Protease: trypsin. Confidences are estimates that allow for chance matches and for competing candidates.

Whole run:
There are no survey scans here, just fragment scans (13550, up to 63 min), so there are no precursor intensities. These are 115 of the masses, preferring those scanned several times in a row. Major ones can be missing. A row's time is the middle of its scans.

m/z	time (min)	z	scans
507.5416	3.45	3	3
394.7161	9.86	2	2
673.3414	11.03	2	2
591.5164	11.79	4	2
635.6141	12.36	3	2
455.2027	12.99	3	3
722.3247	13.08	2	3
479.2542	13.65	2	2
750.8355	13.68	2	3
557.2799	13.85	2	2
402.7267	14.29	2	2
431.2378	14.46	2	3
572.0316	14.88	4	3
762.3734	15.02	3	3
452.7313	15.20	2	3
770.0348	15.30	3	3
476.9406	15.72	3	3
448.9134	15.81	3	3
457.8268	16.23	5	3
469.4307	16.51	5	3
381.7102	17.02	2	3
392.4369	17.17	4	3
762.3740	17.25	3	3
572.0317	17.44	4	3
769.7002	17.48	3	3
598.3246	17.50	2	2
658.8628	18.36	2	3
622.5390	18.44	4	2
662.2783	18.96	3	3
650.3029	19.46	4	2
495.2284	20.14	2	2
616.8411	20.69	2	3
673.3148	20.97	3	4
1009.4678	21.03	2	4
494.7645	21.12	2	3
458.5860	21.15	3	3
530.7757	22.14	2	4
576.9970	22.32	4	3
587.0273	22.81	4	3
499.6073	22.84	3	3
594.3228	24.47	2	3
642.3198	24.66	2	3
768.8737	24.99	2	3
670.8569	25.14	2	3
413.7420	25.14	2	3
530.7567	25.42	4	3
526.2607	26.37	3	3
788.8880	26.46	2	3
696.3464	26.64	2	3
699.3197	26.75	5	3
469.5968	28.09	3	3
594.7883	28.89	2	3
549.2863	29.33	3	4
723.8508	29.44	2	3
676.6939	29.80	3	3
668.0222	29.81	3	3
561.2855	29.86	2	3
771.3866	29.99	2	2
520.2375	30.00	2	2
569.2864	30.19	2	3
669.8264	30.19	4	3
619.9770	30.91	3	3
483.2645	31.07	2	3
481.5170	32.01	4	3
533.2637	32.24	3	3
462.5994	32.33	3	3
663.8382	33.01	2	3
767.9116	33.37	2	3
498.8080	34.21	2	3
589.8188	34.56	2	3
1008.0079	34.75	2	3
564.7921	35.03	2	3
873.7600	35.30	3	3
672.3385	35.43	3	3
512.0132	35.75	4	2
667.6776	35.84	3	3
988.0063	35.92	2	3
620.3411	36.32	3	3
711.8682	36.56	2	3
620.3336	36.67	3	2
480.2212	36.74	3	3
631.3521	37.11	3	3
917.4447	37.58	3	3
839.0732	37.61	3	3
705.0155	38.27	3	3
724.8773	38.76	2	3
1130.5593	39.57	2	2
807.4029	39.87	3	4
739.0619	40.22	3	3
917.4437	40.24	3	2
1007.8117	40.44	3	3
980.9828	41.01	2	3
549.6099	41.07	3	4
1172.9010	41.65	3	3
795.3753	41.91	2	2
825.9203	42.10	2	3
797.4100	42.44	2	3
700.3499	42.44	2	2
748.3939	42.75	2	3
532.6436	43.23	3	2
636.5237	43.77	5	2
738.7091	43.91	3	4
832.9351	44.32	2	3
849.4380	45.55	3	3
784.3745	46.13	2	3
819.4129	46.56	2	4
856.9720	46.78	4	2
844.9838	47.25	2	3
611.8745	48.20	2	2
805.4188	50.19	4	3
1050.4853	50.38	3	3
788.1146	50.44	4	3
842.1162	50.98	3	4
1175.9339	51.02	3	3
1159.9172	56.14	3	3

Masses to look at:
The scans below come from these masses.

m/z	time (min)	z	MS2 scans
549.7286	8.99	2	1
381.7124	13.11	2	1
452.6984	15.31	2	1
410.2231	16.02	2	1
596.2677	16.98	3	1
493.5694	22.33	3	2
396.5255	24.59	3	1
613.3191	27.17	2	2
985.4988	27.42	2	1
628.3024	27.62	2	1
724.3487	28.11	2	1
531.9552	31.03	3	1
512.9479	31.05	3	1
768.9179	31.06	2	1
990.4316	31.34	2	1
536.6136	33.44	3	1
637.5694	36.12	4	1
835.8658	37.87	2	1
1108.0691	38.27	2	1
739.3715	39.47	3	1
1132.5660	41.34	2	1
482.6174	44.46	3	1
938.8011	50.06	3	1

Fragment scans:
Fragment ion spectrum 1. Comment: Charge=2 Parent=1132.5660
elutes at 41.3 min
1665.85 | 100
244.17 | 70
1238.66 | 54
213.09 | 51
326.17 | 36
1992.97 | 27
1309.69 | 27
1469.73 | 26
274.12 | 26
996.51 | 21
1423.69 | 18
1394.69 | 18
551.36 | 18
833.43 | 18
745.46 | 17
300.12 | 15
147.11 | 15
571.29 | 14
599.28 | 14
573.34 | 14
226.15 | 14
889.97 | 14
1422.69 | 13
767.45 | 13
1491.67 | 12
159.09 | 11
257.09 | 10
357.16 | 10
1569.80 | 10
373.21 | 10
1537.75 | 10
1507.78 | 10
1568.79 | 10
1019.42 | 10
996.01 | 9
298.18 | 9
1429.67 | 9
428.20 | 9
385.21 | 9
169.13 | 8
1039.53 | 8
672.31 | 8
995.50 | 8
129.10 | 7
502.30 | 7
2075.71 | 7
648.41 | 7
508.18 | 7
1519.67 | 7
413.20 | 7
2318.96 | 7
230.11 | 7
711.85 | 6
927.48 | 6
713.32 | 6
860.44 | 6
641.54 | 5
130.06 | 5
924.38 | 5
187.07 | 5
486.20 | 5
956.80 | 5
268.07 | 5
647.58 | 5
Labelled peaks: none
Interpretation: no peptide assigned

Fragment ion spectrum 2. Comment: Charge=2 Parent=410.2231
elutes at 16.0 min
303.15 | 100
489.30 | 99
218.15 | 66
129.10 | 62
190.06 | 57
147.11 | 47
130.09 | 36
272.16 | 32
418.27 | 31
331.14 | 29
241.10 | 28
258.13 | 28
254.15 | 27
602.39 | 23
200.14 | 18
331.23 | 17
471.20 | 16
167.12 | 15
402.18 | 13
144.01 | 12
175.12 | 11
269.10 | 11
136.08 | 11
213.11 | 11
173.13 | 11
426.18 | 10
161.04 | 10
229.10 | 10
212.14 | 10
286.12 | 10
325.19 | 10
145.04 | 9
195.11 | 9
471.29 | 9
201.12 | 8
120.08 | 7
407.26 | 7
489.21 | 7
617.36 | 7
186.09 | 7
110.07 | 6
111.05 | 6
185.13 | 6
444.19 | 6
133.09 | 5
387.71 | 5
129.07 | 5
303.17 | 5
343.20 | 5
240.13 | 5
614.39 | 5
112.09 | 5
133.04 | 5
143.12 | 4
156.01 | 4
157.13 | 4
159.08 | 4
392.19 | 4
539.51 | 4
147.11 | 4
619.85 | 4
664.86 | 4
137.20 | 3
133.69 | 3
Labelled peaks: y1-H2O at 129.10 | y1-NH3 at 130.09 | imm C(cam) at 133.04 | y1 at 147.11 | int. LA-CO at 157.13 | int. AS at 159.08 | int. LA at 185.13 | a1 at 190.06 | y2-H2O at 200.14 | y2-NH3 at 201.12 | y2 at 218.15 | int. LAS-H2O at 254.15 | int. LAS at 272.16 | a2 at 303.15 | b2 at 331.14 | y3 at 331.23 | int. ASIA at 343.20 | b3 at 402.18 | y4 at 418.27 | b4-H2O at 471.20 | y5-H2O at 471.29 | b4 at 489.21 | y5 at 489.30 | y6 at 602.39
Interpretation: [Carbamidomethyl]-C[Carbamidomethyl]LASIAK 0.75

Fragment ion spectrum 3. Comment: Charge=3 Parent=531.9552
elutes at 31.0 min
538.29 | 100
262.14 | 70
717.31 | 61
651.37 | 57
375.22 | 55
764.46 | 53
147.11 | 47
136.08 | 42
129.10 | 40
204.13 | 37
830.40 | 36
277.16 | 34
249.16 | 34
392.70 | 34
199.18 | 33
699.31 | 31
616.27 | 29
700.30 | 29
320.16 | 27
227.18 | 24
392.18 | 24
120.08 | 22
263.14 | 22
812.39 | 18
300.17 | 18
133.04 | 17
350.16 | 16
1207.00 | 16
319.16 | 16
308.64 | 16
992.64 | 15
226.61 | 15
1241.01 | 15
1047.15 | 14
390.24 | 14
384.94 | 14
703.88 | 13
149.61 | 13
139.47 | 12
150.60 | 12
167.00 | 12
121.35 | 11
Labelled peaks: y1-H2O at 129.10 | imm Y at 136.08 | y1 at 147.11 | int. LI-CO at 199.18 | int. LI at 227.18 | int. IY-CO at 249.16 | y2 at 262.14 | int. IY at 277.16 | b5^2 at 308.64 | b6-H2O^2 at 350.16 | y3 at 375.22 | int. IIY at 390.24 | int. YLD at 392.18 | y4 at 538.29 | b5 at 616.27 | y5 at 651.37 | b6-H2O at 699.31 | b6 at 717.31 | y6 at 764.46 | b7-H2O at 812.39 | b7 at 830.40
Interpretation: [Carbamidomethyl]-DSNKNTLIIYLDK 0.50 / D[Carbamidomethyl]SNKNTLIIYLDK 0.10 / DSNK[Carbamidomethyl]NTLIIYLDK 0.10
These differ only in where the modification sits.

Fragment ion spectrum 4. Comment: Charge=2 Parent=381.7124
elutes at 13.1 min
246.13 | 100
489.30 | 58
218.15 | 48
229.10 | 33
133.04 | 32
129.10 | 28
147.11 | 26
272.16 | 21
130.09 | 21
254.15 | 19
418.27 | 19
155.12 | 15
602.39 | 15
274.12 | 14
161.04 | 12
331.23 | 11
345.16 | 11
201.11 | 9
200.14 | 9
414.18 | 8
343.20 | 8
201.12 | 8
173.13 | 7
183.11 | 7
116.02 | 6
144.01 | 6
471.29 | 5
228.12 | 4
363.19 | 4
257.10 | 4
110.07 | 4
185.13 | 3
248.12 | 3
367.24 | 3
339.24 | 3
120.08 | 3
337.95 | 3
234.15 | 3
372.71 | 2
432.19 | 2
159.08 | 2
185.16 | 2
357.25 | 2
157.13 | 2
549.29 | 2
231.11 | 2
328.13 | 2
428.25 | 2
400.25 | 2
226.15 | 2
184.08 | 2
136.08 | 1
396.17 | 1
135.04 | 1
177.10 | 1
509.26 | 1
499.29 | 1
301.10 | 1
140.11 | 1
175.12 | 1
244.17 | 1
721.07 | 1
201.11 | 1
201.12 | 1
Labelled peaks: y1-H2O at 129.10 | y1-NH3 at 130.09 | a1 at 133.04 | y1 at 147.11 | int. LA-CO at 157.13 | int. AS at 159.08 | int. LA at 185.13 | y2-H2O at 200.14 | y2-NH3 at 201.12 | y2 at 218.15 | a2 at 246.13 | int. LAS-H2O at 254.15 | int. LAS at 272.16 | b2 at 274.12 | y3 at 331.23 | int. ASIA at 343.20 | b3 at 345.16 | precursor-H2O^2 at 372.71 | y4-H2O at 400.25 | b4-H2O at 414.18 | y4 at 418.27 | b4 at 432.19 | y5-H2O at 471.29 | y5 at 489.30 | y6 at 602.39
Interpretation: C[Carbamidomethyl]LASIAK 0.99

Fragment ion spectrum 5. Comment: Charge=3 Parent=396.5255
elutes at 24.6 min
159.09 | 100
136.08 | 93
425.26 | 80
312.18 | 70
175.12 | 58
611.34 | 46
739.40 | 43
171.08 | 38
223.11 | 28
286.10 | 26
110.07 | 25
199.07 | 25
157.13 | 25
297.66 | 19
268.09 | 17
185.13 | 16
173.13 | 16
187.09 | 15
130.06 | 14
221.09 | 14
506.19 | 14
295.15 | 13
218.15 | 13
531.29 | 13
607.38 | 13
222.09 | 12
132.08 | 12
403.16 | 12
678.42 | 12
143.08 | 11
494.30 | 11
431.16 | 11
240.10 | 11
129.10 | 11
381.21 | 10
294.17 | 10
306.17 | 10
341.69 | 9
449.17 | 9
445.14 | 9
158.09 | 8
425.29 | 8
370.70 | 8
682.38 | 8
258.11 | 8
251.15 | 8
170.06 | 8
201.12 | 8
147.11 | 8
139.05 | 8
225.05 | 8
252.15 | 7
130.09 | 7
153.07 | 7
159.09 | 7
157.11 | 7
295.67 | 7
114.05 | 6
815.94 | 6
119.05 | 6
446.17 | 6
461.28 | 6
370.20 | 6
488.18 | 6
Labelled peaks: imm H at 110.07 | a1 at 114.05 | imm Y at 136.08 | y1-H2O at 157.11 | y1-NH3 at 158.09 | imm W at 159.09 | a2 at 171.08 | y1 at 175.12 | b2 at 199.07 | int. YG at 221.09 | int. LH at 251.15 | a3 at 258.11 | b3-H2O at 268.09 | b3 at 286.10 | y2-H2O at 294.17 | y2-NH3 at 295.15 | y4-NH3^2 at 297.66 | y4^2 at 306.17 | y2 at 312.18 | y5^2 at 341.69 | y6^2 at 370.20 | y3 at 425.26 | b4-H2O at 431.16 | b4 at 449.17 | b5-H2O at 488.18 | b5 at 506.19 | y4 at 611.34 | y5 at 682.38 | y6 at 739.40
Interpretation: [Delta:H(2)C(2)]-DGSYGAWLHR 0.85

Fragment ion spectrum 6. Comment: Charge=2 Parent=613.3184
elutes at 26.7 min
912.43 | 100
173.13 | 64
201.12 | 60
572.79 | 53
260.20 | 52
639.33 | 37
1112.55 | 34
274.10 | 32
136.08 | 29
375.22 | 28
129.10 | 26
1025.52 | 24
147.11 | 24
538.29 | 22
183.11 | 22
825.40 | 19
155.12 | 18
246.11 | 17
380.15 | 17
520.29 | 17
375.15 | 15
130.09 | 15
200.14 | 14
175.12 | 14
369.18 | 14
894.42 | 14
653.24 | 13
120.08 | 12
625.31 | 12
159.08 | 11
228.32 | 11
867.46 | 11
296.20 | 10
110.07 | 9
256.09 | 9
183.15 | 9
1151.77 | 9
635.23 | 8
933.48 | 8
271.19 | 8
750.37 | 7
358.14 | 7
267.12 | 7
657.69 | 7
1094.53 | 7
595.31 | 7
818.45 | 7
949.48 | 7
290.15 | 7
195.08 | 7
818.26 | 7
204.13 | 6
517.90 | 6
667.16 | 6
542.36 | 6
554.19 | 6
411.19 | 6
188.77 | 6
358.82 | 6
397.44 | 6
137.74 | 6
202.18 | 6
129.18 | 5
Labelled peaks: y1-H2O at 129.10 | y1-NH3 at 130.09 | imm Y at 136.08 | y1 at 147.11 | a2 at 173.13 | b2-H2O at 183.11 | b2 at 201.12 | int. SE[Carbamidomethyl]-CO at 246.11 | int. SE[Carbamidomethyl]-H2O at 256.09 | y2 at 260.20 | int. SE[Carbamidomethyl] at 274.10 | b3-H2O at 296.20 | int. SE[Carbamidomethyl]T at 375.15 | y3 at 375.22 | int. TYD at 380.15 | y4 at 538.29 | y5 at 639.33 | y6 at 825.40 | y7-H2O at 894.42 | y7 at 912.43 | y8 at 1025.52 | y9-H2O at 1094.53 | y9 at 1112.55
Interpretation: LSISE[Carbamidomethyl]TYDLK 0.90

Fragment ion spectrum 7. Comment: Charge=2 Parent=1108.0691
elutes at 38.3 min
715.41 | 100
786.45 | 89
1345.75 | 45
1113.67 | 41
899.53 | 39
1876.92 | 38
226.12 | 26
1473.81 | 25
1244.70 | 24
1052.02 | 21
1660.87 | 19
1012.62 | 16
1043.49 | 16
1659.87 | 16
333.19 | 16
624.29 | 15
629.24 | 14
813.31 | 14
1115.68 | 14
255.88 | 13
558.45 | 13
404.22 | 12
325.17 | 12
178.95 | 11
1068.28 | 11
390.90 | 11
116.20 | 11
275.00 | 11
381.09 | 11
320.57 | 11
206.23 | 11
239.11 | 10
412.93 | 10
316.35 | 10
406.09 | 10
Labelled peaks: int. PQ at 226.12 | y3 at 333.19 | y4 at 404.22 | int. PQGC[Carbamidomethyl]GE at 629.24 | y7 at 715.41 | y8 at 786.45 | y9 at 899.53 | y10 at 1012.62 | y11 at 1113.67 | y12 at 1244.70 | y13 at 1345.75 | y14 at 1473.81 | y16 at 1659.87 | y16 isotope at 1660.87 | y18 at 1876.92
Interpretation: LPQGC[Carbamidomethyl]GEQTMTLLAPTLAASR 0.99

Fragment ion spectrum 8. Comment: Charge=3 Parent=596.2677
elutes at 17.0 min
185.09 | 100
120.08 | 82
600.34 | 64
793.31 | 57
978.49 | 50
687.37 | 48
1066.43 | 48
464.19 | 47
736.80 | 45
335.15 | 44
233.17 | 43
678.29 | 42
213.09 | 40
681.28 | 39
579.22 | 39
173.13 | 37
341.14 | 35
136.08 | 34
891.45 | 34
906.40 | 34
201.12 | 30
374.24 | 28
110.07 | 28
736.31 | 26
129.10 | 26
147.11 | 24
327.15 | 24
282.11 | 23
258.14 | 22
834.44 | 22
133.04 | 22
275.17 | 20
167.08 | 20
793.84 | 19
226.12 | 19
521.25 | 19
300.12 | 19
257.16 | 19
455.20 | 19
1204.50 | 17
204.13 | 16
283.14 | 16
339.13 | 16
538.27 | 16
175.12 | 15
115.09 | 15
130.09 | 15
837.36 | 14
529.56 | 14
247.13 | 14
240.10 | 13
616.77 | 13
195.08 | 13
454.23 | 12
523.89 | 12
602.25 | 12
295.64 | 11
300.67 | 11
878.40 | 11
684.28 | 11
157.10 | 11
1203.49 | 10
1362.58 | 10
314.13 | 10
Labelled peaks: imm H at 110.07 | imm C(cam) at 133.04 | a2 at 173.13 | y1 at 175.12 | b2 at 201.12 | y2 at 335.15 | y3 at 464.19 | int. PQGTH at 521.25 | y13^3 at 529.56 | y4 at 579.22 | y9^2 at 602.25 | y5 at 678.29 | y11^2 at 681.28 | y12-H2O^2 at 736.31 | y12-NH3^2 at 736.80 | y6 at 793.31 | y13^2 at 793.84 | y14^2 at 837.36 | y7 at 906.40 | y8 at 1066.43 | y9 at 1203.49
Interpretation: LSPQGTHC[Carbamidomethyl]IDVDEC[Carbamidomethyl]R 0.99
Probable co-eluting peptide: DPSGFSPEVQK, charge 2, m/z 595.79; its peaks: y1 at 147.11 | b2 at 213.09 | y2 at 275.17 | b3 at 300.12 | y3 at 374.24 | y5 at 600.34 | y6 at 687.37 | y7 at 834.44 | y8 at 891.45 | y9 at 978.49

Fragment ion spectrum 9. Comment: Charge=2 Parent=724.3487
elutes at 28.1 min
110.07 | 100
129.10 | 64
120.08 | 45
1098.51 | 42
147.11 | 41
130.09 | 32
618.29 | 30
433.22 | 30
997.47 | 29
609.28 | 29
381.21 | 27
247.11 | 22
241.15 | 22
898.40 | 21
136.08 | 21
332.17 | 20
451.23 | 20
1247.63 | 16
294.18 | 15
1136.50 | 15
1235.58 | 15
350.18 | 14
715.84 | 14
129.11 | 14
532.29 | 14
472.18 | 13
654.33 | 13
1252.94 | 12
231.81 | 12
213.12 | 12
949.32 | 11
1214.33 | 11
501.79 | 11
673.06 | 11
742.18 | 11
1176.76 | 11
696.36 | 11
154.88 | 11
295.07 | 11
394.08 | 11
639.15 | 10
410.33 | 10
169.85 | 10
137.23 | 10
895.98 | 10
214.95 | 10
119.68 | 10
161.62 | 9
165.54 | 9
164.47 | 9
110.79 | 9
Labelled peaks: imm H at 110.07 | imm F at 120.08 | y1-H2O at 129.10 | y1-NH3 at 130.09 | y1 at 147.11 | b2 at 213.12 | y2 at 294.18 | b3-H2O at 332.17 | b3 at 350.18 | y3 at 381.21 | b4-H2O at 433.22 | b4 at 451.23 | b5-H2O at 532.29 | y10-H2O^2 at 609.28 | y10^2 at 618.29 | y5 at 654.33 | y7 at 898.40 | y8 at 997.47 | y9 at 1098.51 | b10-H2O at 1136.50 | y10 at 1235.58
Interpretation: [Delta:H(2)C(2)]-VSHTVEDC[Carbamidomethyl]LSFK 0.90

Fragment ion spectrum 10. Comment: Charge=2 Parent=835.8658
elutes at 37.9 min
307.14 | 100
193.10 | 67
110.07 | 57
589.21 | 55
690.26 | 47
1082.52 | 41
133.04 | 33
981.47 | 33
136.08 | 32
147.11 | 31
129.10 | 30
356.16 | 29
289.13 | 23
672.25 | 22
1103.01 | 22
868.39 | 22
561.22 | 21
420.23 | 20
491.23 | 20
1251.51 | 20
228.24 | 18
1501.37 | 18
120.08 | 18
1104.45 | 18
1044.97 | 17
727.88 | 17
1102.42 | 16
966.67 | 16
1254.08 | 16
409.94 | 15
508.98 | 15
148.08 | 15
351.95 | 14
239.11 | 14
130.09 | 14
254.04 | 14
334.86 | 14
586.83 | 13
Labelled peaks: none
Interpretation: no peptide assigned

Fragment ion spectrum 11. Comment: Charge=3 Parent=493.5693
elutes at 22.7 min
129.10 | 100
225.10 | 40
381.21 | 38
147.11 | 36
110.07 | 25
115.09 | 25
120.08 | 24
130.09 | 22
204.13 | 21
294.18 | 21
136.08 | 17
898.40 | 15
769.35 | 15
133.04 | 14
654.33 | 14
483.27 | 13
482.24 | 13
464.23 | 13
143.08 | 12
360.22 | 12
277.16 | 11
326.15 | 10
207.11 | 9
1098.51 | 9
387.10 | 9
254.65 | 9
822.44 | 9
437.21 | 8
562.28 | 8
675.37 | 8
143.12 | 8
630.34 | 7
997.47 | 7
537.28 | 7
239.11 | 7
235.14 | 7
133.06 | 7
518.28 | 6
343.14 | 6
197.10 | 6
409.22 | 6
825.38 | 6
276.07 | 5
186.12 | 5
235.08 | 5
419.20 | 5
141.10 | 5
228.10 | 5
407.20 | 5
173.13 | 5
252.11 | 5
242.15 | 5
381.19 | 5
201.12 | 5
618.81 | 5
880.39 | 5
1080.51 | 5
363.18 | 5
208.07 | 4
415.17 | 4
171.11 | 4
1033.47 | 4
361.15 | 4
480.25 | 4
Compared with scan 9, this peptide measures about 31.00 Da heavier. Shared peaks include that scan's y1, y2, y3, y5, y7, y8 and y9. Moved by the same mass: scan 9's b3 to 381.19, b4 to 482.24.
Labelled peaks: imm H at 110.07 | imm F at 120.08 | a1 at 129.10 | y1-NH3 at 130.09 | imm C(cam) at 133.04 | y1 at 147.11 | int. TV-CO at 173.13 | int. SH-CO at 197.10 | int. TV at 201.12 | int. SH at 225.10 | int. HT at 239.11 | int. DC[Carbamidomethyl] at 276.07 | y2-NH3 at 277.16 | y2 at 294.18 | int. SHT at 326.15 | int. C[Carbamidomethyl]LS-H2O at 343.14 | int. C[Carbamidomethyl]LS at 361.15 | b3-H2O at 363.18 | b3 at 381.19 | y3 at 381.21 | b4-H2O at 464.23 | b4 at 482.24 | y5 at 654.33 | y6 at 769.35 | b7 at 825.38 | y7-H2O at 880.39 | y7 at 898.40 | y8 at 997.47 | y9-H2O at 1080.51 | y9 at 1098.51
Interpretation: [Carbamidomethyl]-VSHTVEDC[Carbamidomethyl]LSFK 0.60 / VSH[Carbamidomethyl]TVEDC[Carbamidomethyl]LSFK 0.15
These differ only in where the modification sits.

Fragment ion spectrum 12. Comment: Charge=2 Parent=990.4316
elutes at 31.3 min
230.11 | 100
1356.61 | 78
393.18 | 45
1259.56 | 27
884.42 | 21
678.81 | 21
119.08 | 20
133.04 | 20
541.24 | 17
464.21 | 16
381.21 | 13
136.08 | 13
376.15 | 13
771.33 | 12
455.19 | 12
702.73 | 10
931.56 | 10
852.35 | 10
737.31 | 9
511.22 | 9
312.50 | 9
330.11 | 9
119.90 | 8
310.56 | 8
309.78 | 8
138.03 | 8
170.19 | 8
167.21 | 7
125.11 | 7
Labelled peaks: imm C(cam) at 133.04 | imm Y at 136.08 | b2 at 230.11 | b3-NH3 at 376.15 | y3 at 381.21 | b3 at 393.18 | b4 at 464.21 | y4 at 541.24 | y11^2 at 678.81 | y6 at 771.33 | y7 at 884.42 | y10 at 1259.56 | y11 at 1356.61
Interpretation: TQYAC[Carbamidomethyl]PPYDLTEC[Carbamidomethyl]SFK 0.99

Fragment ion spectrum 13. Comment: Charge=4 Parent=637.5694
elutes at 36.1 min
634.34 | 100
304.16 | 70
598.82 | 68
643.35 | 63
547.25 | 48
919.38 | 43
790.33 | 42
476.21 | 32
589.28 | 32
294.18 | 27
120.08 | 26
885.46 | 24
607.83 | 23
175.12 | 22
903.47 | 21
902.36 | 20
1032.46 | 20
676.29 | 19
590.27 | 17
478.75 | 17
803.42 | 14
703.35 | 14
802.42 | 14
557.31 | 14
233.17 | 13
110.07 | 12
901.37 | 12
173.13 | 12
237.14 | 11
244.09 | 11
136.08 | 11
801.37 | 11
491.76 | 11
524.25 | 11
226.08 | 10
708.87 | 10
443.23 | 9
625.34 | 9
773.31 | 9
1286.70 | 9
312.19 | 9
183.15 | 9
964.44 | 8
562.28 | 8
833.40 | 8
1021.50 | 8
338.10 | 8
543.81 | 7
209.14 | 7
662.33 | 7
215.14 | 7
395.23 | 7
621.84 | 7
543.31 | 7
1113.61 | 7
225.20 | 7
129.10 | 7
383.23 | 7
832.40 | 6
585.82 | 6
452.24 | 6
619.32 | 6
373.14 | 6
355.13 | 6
Labelled peaks: imm H at 110.07 | a2 at 173.13 | y1 at 175.12 | int. LT at 215.14 | int. EN-H2O at 226.08 | int. EN at 244.09 | int. TPL-H2O at 294.18 | y2 at 304.16 | int. TPL at 312.19 | int. ENE-H2O at 355.13 | int. ENE at 373.14 | int. PLTA at 383.23 | b8-H2O^2 at 443.23 | b8^2 at 452.24 | y4 at 476.21 | b9-H2O^2 at 491.76 | y5 at 547.25 | b10^2 at 557.31 | a5 at 562.28 | b5 at 590.27 | b11-H2O^2 at 598.82 | b11^2 at 607.83 | b12-H2O^2 at 634.34 | b12^2 at 643.35 | y6 at 676.29 | b6 at 703.35 | b13^2 at 708.87 | y7-NH3 at 773.31 | y7 at 790.33 | b7 at 802.42 | b7 isotope at 803.42 | b8-H2O at 885.46 | y8-H2O at 901.37 | y8-NH3 at 902.36 | b8 at 903.47 | y8 at 919.38 | y9 at 1032.46 | b10 at 1113.61
Interpretation: SLDHHIVTPLTAMVIENEAGDER 0.99

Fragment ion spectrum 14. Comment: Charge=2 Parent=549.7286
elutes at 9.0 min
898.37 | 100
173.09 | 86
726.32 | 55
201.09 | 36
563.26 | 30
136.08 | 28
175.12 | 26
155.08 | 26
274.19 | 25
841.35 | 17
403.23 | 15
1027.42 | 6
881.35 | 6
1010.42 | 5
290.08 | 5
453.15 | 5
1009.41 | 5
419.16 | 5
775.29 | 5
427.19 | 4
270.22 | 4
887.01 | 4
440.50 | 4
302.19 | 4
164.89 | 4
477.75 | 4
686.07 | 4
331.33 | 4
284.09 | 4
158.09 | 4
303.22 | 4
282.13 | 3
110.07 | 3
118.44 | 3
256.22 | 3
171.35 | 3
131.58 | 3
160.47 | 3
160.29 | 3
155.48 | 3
Labelled peaks: imm Y at 136.08 | y1-NH3 at 158.09 | a2 at 173.09 | y1 at 175.12 | b2 at 201.09 | y2 at 274.19 | y4^2 at 282.13 | int. C[Carbamidomethyl]E at 290.08 | y3 at 403.23 | int. YC[Carbamidomethyl]E at 453.15 | y4 at 563.26 | y5 at 726.32 | y6 at 841.35 | y7-NH3 at 881.35 | y7 at 898.37 | y8-H2O at 1009.41 | y8-H2O isotope at 1010.42 | y8 at 1027.42
Interpretation: AEGDYC[Carbamidomethyl]EVR 0.99

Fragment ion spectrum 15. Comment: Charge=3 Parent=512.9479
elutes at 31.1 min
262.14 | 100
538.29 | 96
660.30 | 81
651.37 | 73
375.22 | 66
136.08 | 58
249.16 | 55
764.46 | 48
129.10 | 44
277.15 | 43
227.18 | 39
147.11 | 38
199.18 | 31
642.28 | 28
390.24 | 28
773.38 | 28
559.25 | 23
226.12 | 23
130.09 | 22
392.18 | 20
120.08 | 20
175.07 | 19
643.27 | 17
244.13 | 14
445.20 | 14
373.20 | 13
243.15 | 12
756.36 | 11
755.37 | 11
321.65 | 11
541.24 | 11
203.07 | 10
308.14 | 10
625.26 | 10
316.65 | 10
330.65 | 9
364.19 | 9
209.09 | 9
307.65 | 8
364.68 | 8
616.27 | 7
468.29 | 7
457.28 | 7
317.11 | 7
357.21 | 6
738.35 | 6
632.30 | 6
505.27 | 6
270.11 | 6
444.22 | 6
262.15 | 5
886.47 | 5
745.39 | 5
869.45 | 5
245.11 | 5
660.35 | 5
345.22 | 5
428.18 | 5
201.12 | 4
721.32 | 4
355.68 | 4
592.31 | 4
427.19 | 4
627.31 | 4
Labelled peaks: y1-H2O at 129.10 | y1-NH3 at 130.09 | imm Y at 136.08 | y1 at 147.11 | a2 at 175.07 | int. LI-CO at 199.18 | b2 at 203.07 | int. LI at 227.18 | int. NK at 243.15 | y2-H2O at 244.13 | y2-NH3 at 245.11 | int. IY-CO at 249.16 | y2 at 262.14 | int. IY at 277.15 | b3 at 317.11 | b6-H2O^2 at 321.65 | b6^2 at 330.65 | y3-H2O at 357.21 | y3 at 375.22 | int. IIY at 390.24 | int. YLD at 392.18 | b4-H2O at 427.19 | b4-NH3 at 428.18 | int. SNKN at 444.22 | b4 at 445.20 | int. KNTL at 457.28 | int. IYLD at 505.27 | y4 at 538.29 | b5-H2O at 541.24 | b5 at 559.25 | a6 at 632.30 | b6-H2O at 642.28 | b6-NH3 at 643.27 | y5 at 651.37 | b6 at 660.30 | a7 at 745.39 | b7-H2O at 755.37 | y6 at 764.46 | b7 at 773.38 | b8 at 886.47
Interpretation: DSNKNTLIIYLDK 0.99

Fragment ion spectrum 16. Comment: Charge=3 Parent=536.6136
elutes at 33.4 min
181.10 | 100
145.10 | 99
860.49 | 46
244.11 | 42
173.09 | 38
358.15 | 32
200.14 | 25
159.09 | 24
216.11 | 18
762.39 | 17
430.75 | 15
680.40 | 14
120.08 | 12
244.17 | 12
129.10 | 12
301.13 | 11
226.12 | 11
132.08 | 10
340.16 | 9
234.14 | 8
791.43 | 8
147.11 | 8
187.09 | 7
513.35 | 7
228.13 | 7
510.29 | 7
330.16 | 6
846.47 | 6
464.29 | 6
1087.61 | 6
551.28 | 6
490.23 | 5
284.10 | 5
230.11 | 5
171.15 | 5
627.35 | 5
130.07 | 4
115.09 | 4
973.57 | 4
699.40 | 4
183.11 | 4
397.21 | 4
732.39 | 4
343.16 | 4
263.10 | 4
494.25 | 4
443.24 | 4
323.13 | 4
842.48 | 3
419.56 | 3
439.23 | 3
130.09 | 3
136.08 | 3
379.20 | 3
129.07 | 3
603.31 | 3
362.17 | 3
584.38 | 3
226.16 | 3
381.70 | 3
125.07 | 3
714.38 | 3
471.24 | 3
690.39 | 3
Labelled peaks: none
Interpretation: unknown

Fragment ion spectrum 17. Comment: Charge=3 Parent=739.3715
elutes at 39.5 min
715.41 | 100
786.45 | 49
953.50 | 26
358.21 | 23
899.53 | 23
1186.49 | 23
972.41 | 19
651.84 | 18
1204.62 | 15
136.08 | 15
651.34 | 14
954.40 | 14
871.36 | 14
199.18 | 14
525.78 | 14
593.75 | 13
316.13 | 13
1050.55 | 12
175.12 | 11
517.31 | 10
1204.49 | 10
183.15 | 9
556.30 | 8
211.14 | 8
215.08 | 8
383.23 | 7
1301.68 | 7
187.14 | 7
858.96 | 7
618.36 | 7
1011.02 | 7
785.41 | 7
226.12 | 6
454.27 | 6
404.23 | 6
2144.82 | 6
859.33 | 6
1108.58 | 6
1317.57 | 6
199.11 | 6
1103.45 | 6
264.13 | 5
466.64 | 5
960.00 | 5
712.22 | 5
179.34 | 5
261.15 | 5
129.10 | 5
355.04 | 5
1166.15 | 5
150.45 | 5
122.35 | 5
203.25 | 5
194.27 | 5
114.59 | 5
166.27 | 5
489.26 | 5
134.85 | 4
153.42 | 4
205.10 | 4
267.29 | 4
Compared with scan 7, this peptide measures about 0.97 Da heavier. The peaks in common include scan 7's y4, y7, y8 and y9.
Labelled peaks: y1 at 175.12 | a2 at 183.15 | int. PT at 199.11 | b2 at 211.14 | y7^2 at 358.21 | int. LAPT at 383.23 | y4 at 404.23 | int. PTLAA at 454.27 | y5 at 517.31 | y6 at 618.36 | y7 at 715.41 | y8 at 786.45 | b8 at 871.36 | y9 at 899.53 | b9-H2O at 954.40 | b9 at 972.41 | b10 at 1103.45 | b11-H2O at 1186.49 | b11 at 1204.49 | b12 at 1317.57
Interpretation: LPQ[Deamidated]GC[Carbamidomethyl]GEQTMTLLAPTLAASR 0.50 / LPQGC[Carbamidomethyl]GEQ[Deamidated]TMTLLAPTLAASR 0.40
These differ only in where the modification sits.

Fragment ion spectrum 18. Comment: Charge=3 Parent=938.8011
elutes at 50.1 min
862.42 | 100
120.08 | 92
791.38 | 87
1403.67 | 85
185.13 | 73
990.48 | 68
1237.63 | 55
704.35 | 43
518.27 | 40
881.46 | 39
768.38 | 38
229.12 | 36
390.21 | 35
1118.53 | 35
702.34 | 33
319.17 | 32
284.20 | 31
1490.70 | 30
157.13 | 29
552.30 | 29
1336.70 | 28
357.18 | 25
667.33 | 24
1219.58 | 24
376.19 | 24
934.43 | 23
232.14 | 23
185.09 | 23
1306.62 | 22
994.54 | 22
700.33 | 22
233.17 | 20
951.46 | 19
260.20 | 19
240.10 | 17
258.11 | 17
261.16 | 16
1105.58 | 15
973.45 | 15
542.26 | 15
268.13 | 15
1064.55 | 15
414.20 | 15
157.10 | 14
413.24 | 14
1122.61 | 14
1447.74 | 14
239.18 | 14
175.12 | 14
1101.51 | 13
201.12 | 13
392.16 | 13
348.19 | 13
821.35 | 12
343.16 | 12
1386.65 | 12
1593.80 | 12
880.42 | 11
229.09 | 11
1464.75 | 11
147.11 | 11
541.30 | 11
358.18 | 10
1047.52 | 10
Labelled peaks: imm F at 120.08 | int. SP-CO at 157.10 | int. AL-CO at 157.13 | y1 at 175.12 | int. SP at 185.09 | int. AL at 185.13 | a2 at 201.12 | int. NN at 229.09 | b2 at 229.12 | y2 at 232.14 | int. FL-CO at 233.17 | int. FL at 261.16 | y3 at 319.17 | a3 at 348.19 | b3-H2O at 358.18 | b3 at 376.19 | y4 at 390.21 | int. NNY at 392.16 | int. PSTQ at 414.20 | y5 at 518.27 | int. PSTQQ at 542.26 | b6-NH3 at 700.33 | y13^2 at 702.34 | y6 at 704.35 | y7 at 791.38 | y8 at 862.42 | b7 at 880.42 | b8-NH3 at 934.43 | b8 at 951.46 | y9-NH3 at 973.45 | y9 at 990.48 | b9-NH3 at 1047.52 | b9 at 1064.55 | y10-NH3 at 1101.51 | y10 at 1118.53 | y11 at 1219.58 | y12 at 1306.62 | y13-NH3 at 1386.65 | y13 at 1403.67 | y14 at 1490.70
Interpretation: IDFLNNYALFLSPSTQQASWQASGR 0.99

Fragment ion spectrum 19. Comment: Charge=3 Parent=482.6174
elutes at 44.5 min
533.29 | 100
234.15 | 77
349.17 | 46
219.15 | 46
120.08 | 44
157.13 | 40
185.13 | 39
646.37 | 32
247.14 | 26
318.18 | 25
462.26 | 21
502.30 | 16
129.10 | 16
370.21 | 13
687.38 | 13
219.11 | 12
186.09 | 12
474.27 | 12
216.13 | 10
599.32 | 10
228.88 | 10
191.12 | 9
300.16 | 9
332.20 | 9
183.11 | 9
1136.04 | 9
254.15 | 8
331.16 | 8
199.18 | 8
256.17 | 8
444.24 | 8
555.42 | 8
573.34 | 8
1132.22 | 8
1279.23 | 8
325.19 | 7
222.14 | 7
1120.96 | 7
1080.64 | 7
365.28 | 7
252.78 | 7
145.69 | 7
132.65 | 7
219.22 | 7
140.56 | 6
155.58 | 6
Labelled peaks: imm F at 120.08 | y1-H2O at 129.10 | int. AL-CO at 157.13 | int. AL at 185.13 | int. AN at 186.09 | int. FA-CO at 191.12 | y2-H2O at 216.13 | int. FA at 219.11 | a2 at 219.15 | y2 at 234.15 | b2 at 247.14 | int. ALA at 256.17 | int. AID at 300.16 | b3 at 318.18 | y3-H2O at 331.16 | int. FAL at 332.20 | y3 at 349.17 | int. LAAN at 370.21 | y4-H2O at 444.24 | y4 at 462.26 | b5 at 502.30 | y5 at 533.29 | b6 at 573.34 | y6 at 646.37 | b7 at 687.38 | b11-NH3 at 1080.64
Interpretation: VFALAANLIAIDSK 0.99

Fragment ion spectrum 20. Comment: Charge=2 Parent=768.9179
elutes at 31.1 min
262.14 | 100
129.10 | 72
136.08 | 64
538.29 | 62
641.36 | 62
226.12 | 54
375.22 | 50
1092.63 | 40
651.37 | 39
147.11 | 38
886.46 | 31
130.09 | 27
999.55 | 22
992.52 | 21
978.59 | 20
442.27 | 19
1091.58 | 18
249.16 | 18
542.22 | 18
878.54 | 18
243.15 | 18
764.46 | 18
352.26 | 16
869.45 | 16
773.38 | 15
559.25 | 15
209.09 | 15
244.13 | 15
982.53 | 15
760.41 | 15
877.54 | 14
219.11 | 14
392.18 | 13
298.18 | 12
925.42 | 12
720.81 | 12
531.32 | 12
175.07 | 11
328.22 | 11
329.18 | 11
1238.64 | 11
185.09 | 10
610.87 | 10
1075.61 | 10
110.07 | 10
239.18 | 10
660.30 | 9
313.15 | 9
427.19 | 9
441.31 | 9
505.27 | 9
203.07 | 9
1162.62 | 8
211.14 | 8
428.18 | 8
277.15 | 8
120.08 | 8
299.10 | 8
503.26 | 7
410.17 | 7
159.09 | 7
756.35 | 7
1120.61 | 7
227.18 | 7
Same neutral mass as scan 15, at another charge and at about the same time. Recurring here: scan 15's b7, b8, y1, y2, y3, y4, y5 and y6.
Labelled peaks: y1-H2O at 129.10 | y1-NH3 at 130.09 | imm Y at 136.08 | y1 at 147.11 | a2 at 175.07 | b2 at 203.07 | int. LI at 227.18 | int. NK at 243.15 | y2-H2O at 244.13 | int. IY-CO at 249.16 | y2 at 262.14 | int. IY at 277.15 | b3-H2O at 299.10 | int. TLI at 328.22 | int. NTL at 329.18 | y3 at 375.22 | int. YLD at 392.18 | b4-H2O at 427.19 | b4-NH3 at 428.18 | int. TLII at 441.31 | int. NTLI at 442.27 | int. IYLD at 505.27 | y4 at 538.29 | b5-NH3 at 542.22 | b5 at 559.25 | y10^2 at 610.87 | y5 at 651.37 | b6 at 660.30 | b7-NH3 at 756.35 | precursor-NH3^2 at 760.41 | y6 at 764.46 | b7 at 773.38 | b8-NH3 at 869.45 | y7 at 877.54 | b8 at 886.46 | y8 at 978.59 | b9-NH3 at 982.53 | b9 at 999.55 | y9-NH3 at 1075.61 | y9 at 1092.63 | b10 at 1162.62
Interpretation: DSNKNTLIIYLDK 0.99

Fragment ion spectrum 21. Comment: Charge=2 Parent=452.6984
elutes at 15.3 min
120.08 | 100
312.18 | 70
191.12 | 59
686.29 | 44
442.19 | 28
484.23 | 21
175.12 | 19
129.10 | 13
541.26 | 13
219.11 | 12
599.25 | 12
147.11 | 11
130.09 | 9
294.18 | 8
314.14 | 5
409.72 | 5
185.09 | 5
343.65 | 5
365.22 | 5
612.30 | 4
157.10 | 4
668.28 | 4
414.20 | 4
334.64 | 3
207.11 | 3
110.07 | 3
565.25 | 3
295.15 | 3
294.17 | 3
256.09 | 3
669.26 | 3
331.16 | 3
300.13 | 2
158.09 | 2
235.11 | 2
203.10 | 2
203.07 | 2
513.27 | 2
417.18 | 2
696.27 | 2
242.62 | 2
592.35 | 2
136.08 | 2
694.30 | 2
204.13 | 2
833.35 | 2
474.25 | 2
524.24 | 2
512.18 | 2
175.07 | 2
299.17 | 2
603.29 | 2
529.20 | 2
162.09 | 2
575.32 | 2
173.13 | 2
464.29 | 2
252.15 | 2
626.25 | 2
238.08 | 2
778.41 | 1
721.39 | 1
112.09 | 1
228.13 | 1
Labelled peaks: imm H at 110.07 | imm R-NH3 at 112.09 | imm F at 120.08 | y1-NH3 at 158.09 | int. SD-CO at 175.07 | y1 at 175.12 | a2 at 191.12 | int. SD at 203.07 | int. FS-CO at 207.11 | b2 at 219.11 | int. FS at 235.11 | y4^2 at 242.62 | y2-H2O at 294.17 | y2-NH3 at 295.15 | y5^2 at 300.13 | y2 at 312.18 | y6-H2O^2 at 334.64 | y6^2 at 343.65 | y7^2 at 417.18 | y4 at 484.23 | y5 at 599.25 | y6-H2O at 668.28 | y6-NH3 at 669.26 | y6 at 686.29 | y7 at 833.35
Interpretation: AFSDGDHR 0.99

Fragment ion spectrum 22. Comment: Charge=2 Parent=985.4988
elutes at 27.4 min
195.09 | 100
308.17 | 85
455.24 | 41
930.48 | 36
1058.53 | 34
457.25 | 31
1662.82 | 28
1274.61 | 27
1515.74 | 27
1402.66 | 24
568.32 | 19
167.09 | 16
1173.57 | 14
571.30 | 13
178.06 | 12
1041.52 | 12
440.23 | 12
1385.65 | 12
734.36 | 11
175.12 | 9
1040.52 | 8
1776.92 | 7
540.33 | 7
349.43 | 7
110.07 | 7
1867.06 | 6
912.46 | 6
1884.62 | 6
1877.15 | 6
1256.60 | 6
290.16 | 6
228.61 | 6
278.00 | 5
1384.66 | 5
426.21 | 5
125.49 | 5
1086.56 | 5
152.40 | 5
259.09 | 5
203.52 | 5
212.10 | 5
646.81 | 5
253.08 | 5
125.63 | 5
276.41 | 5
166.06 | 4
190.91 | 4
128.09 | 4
Labelled peaks: imm H at 110.07 | a2 at 167.09 | y1 at 175.12 | b2 at 195.09 | int. NP at 212.10 | b3-H2O at 290.16 | b3 at 308.17 | y4-NH3 at 440.23 | b4 at 455.24 | y4 at 457.25 | a5 at 540.33 | b5 at 568.32 | y5 at 571.30 | y6 at 734.36 | b8 at 912.46 | y8 at 930.48 | b9 at 1040.52 | y9-NH3 at 1041.52 | y9 at 1058.53 | y10 at 1173.57 | y11-H2O at 1256.60 | y11 at 1274.61 | y12-H2O at 1384.66 | y12-NH3 at 1385.65 | y12 at 1402.66 | y13 at 1515.74 | y14 at 1662.82
Interpretation: GHLFLQTDQPVYNPGQR 0.99

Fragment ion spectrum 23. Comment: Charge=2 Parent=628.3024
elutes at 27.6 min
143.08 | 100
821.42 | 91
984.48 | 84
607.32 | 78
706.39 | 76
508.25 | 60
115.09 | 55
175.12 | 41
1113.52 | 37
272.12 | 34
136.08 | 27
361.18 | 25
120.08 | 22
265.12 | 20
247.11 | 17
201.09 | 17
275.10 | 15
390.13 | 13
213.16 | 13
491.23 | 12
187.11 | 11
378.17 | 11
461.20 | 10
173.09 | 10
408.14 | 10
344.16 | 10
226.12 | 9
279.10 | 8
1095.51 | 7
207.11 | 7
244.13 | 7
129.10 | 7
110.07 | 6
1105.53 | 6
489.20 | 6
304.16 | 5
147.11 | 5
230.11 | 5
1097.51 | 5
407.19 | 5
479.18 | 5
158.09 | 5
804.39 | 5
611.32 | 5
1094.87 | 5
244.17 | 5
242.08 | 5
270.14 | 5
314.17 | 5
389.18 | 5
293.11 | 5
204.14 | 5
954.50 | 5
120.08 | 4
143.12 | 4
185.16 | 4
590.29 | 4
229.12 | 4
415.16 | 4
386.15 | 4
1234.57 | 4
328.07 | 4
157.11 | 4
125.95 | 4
Labelled peaks: a2 at 115.09 | imm F at 120.08 | imm Y at 136.08 | b2 at 143.08 | y1-H2O at 157.11 | y1-NH3 at 158.09 | int. AE-CO at 173.09 | y1 at 175.12 | int. AE at 201.09 | a3 at 244.13 | int. EY-CO at 265.12 | b3 at 272.12 | int. EY-H2O at 275.10 | int. YD at 279.10 | int. EY at 293.11 | y2 at 304.16 | int. DVV at 314.17 | y3-NH3 at 344.16 | y3 at 361.18 | int. YDV at 378.17 | int. EYD-H2O at 390.13 | int. EYD at 408.14 | int. AEYD at 479.18 | y4-NH3 at 491.23 | y4 at 508.25 | y5-NH3 at 590.29 | y5 at 607.32 | y6 at 706.39 | y7-NH3 at 804.39 | y7 at 821.42 | y8 at 984.48 | y9-H2O at 1095.51 | y9 at 1113.52
Interpretation: AAEYDVVFGER 0.99

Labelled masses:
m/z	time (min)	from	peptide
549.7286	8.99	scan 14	AEGDYC[Carbamidomethyl]EVR
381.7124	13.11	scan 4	C[Carbamidomethyl]LASIAK
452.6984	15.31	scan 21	AFSDGDHR
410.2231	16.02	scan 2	[Carbamidomethyl]-C[Carbamidomethyl]LASIAK (uncertain)
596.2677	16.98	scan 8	LSPQGTHC[Carbamidomethyl]IDVDEC[Carbamidomethyl]R
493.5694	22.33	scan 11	[Carbamidomethyl]-VSHTVEDC[Carbamidomethyl]LSFK (uncertain)
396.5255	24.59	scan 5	[Delta:H(2)C(2)]-DGSYGAWLHR
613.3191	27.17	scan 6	LSISE[Carbamidomethyl]TYDLK
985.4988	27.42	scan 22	GHLFLQTDQPVYNPGQR
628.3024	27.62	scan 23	AAEYDVVFGER
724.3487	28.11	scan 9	[Delta:H(2)C(2)]-VSHTVEDC[Carbamidomethyl]LSFK
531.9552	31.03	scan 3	[Carbamidomethyl]-DSNKNTLIIYLDK (only a guess)
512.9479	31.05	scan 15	DSNKNTLIIYLDK
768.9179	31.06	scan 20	DSNKNTLIIYLDK
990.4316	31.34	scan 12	TQYAC[Carbamidomethyl]PPYDLTEC[Carbamidomethyl]SFK
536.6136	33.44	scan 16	not assigned
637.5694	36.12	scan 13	SLDHHIVTPLTAMVIENEAGDER
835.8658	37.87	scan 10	not assigned
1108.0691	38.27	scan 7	LPQGC[Carbamidomethyl]GEQTMTLLAPTLAASR
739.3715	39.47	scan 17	LPQ[Deamidated]GC[Carbamidomethyl]GEQTMTLLAPTLAASR (site uncertain)
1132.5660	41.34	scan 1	not assigned
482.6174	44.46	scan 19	VFALAANLIAIDSK
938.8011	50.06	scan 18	IDFLNNYALFLSPSTQQASWQASGR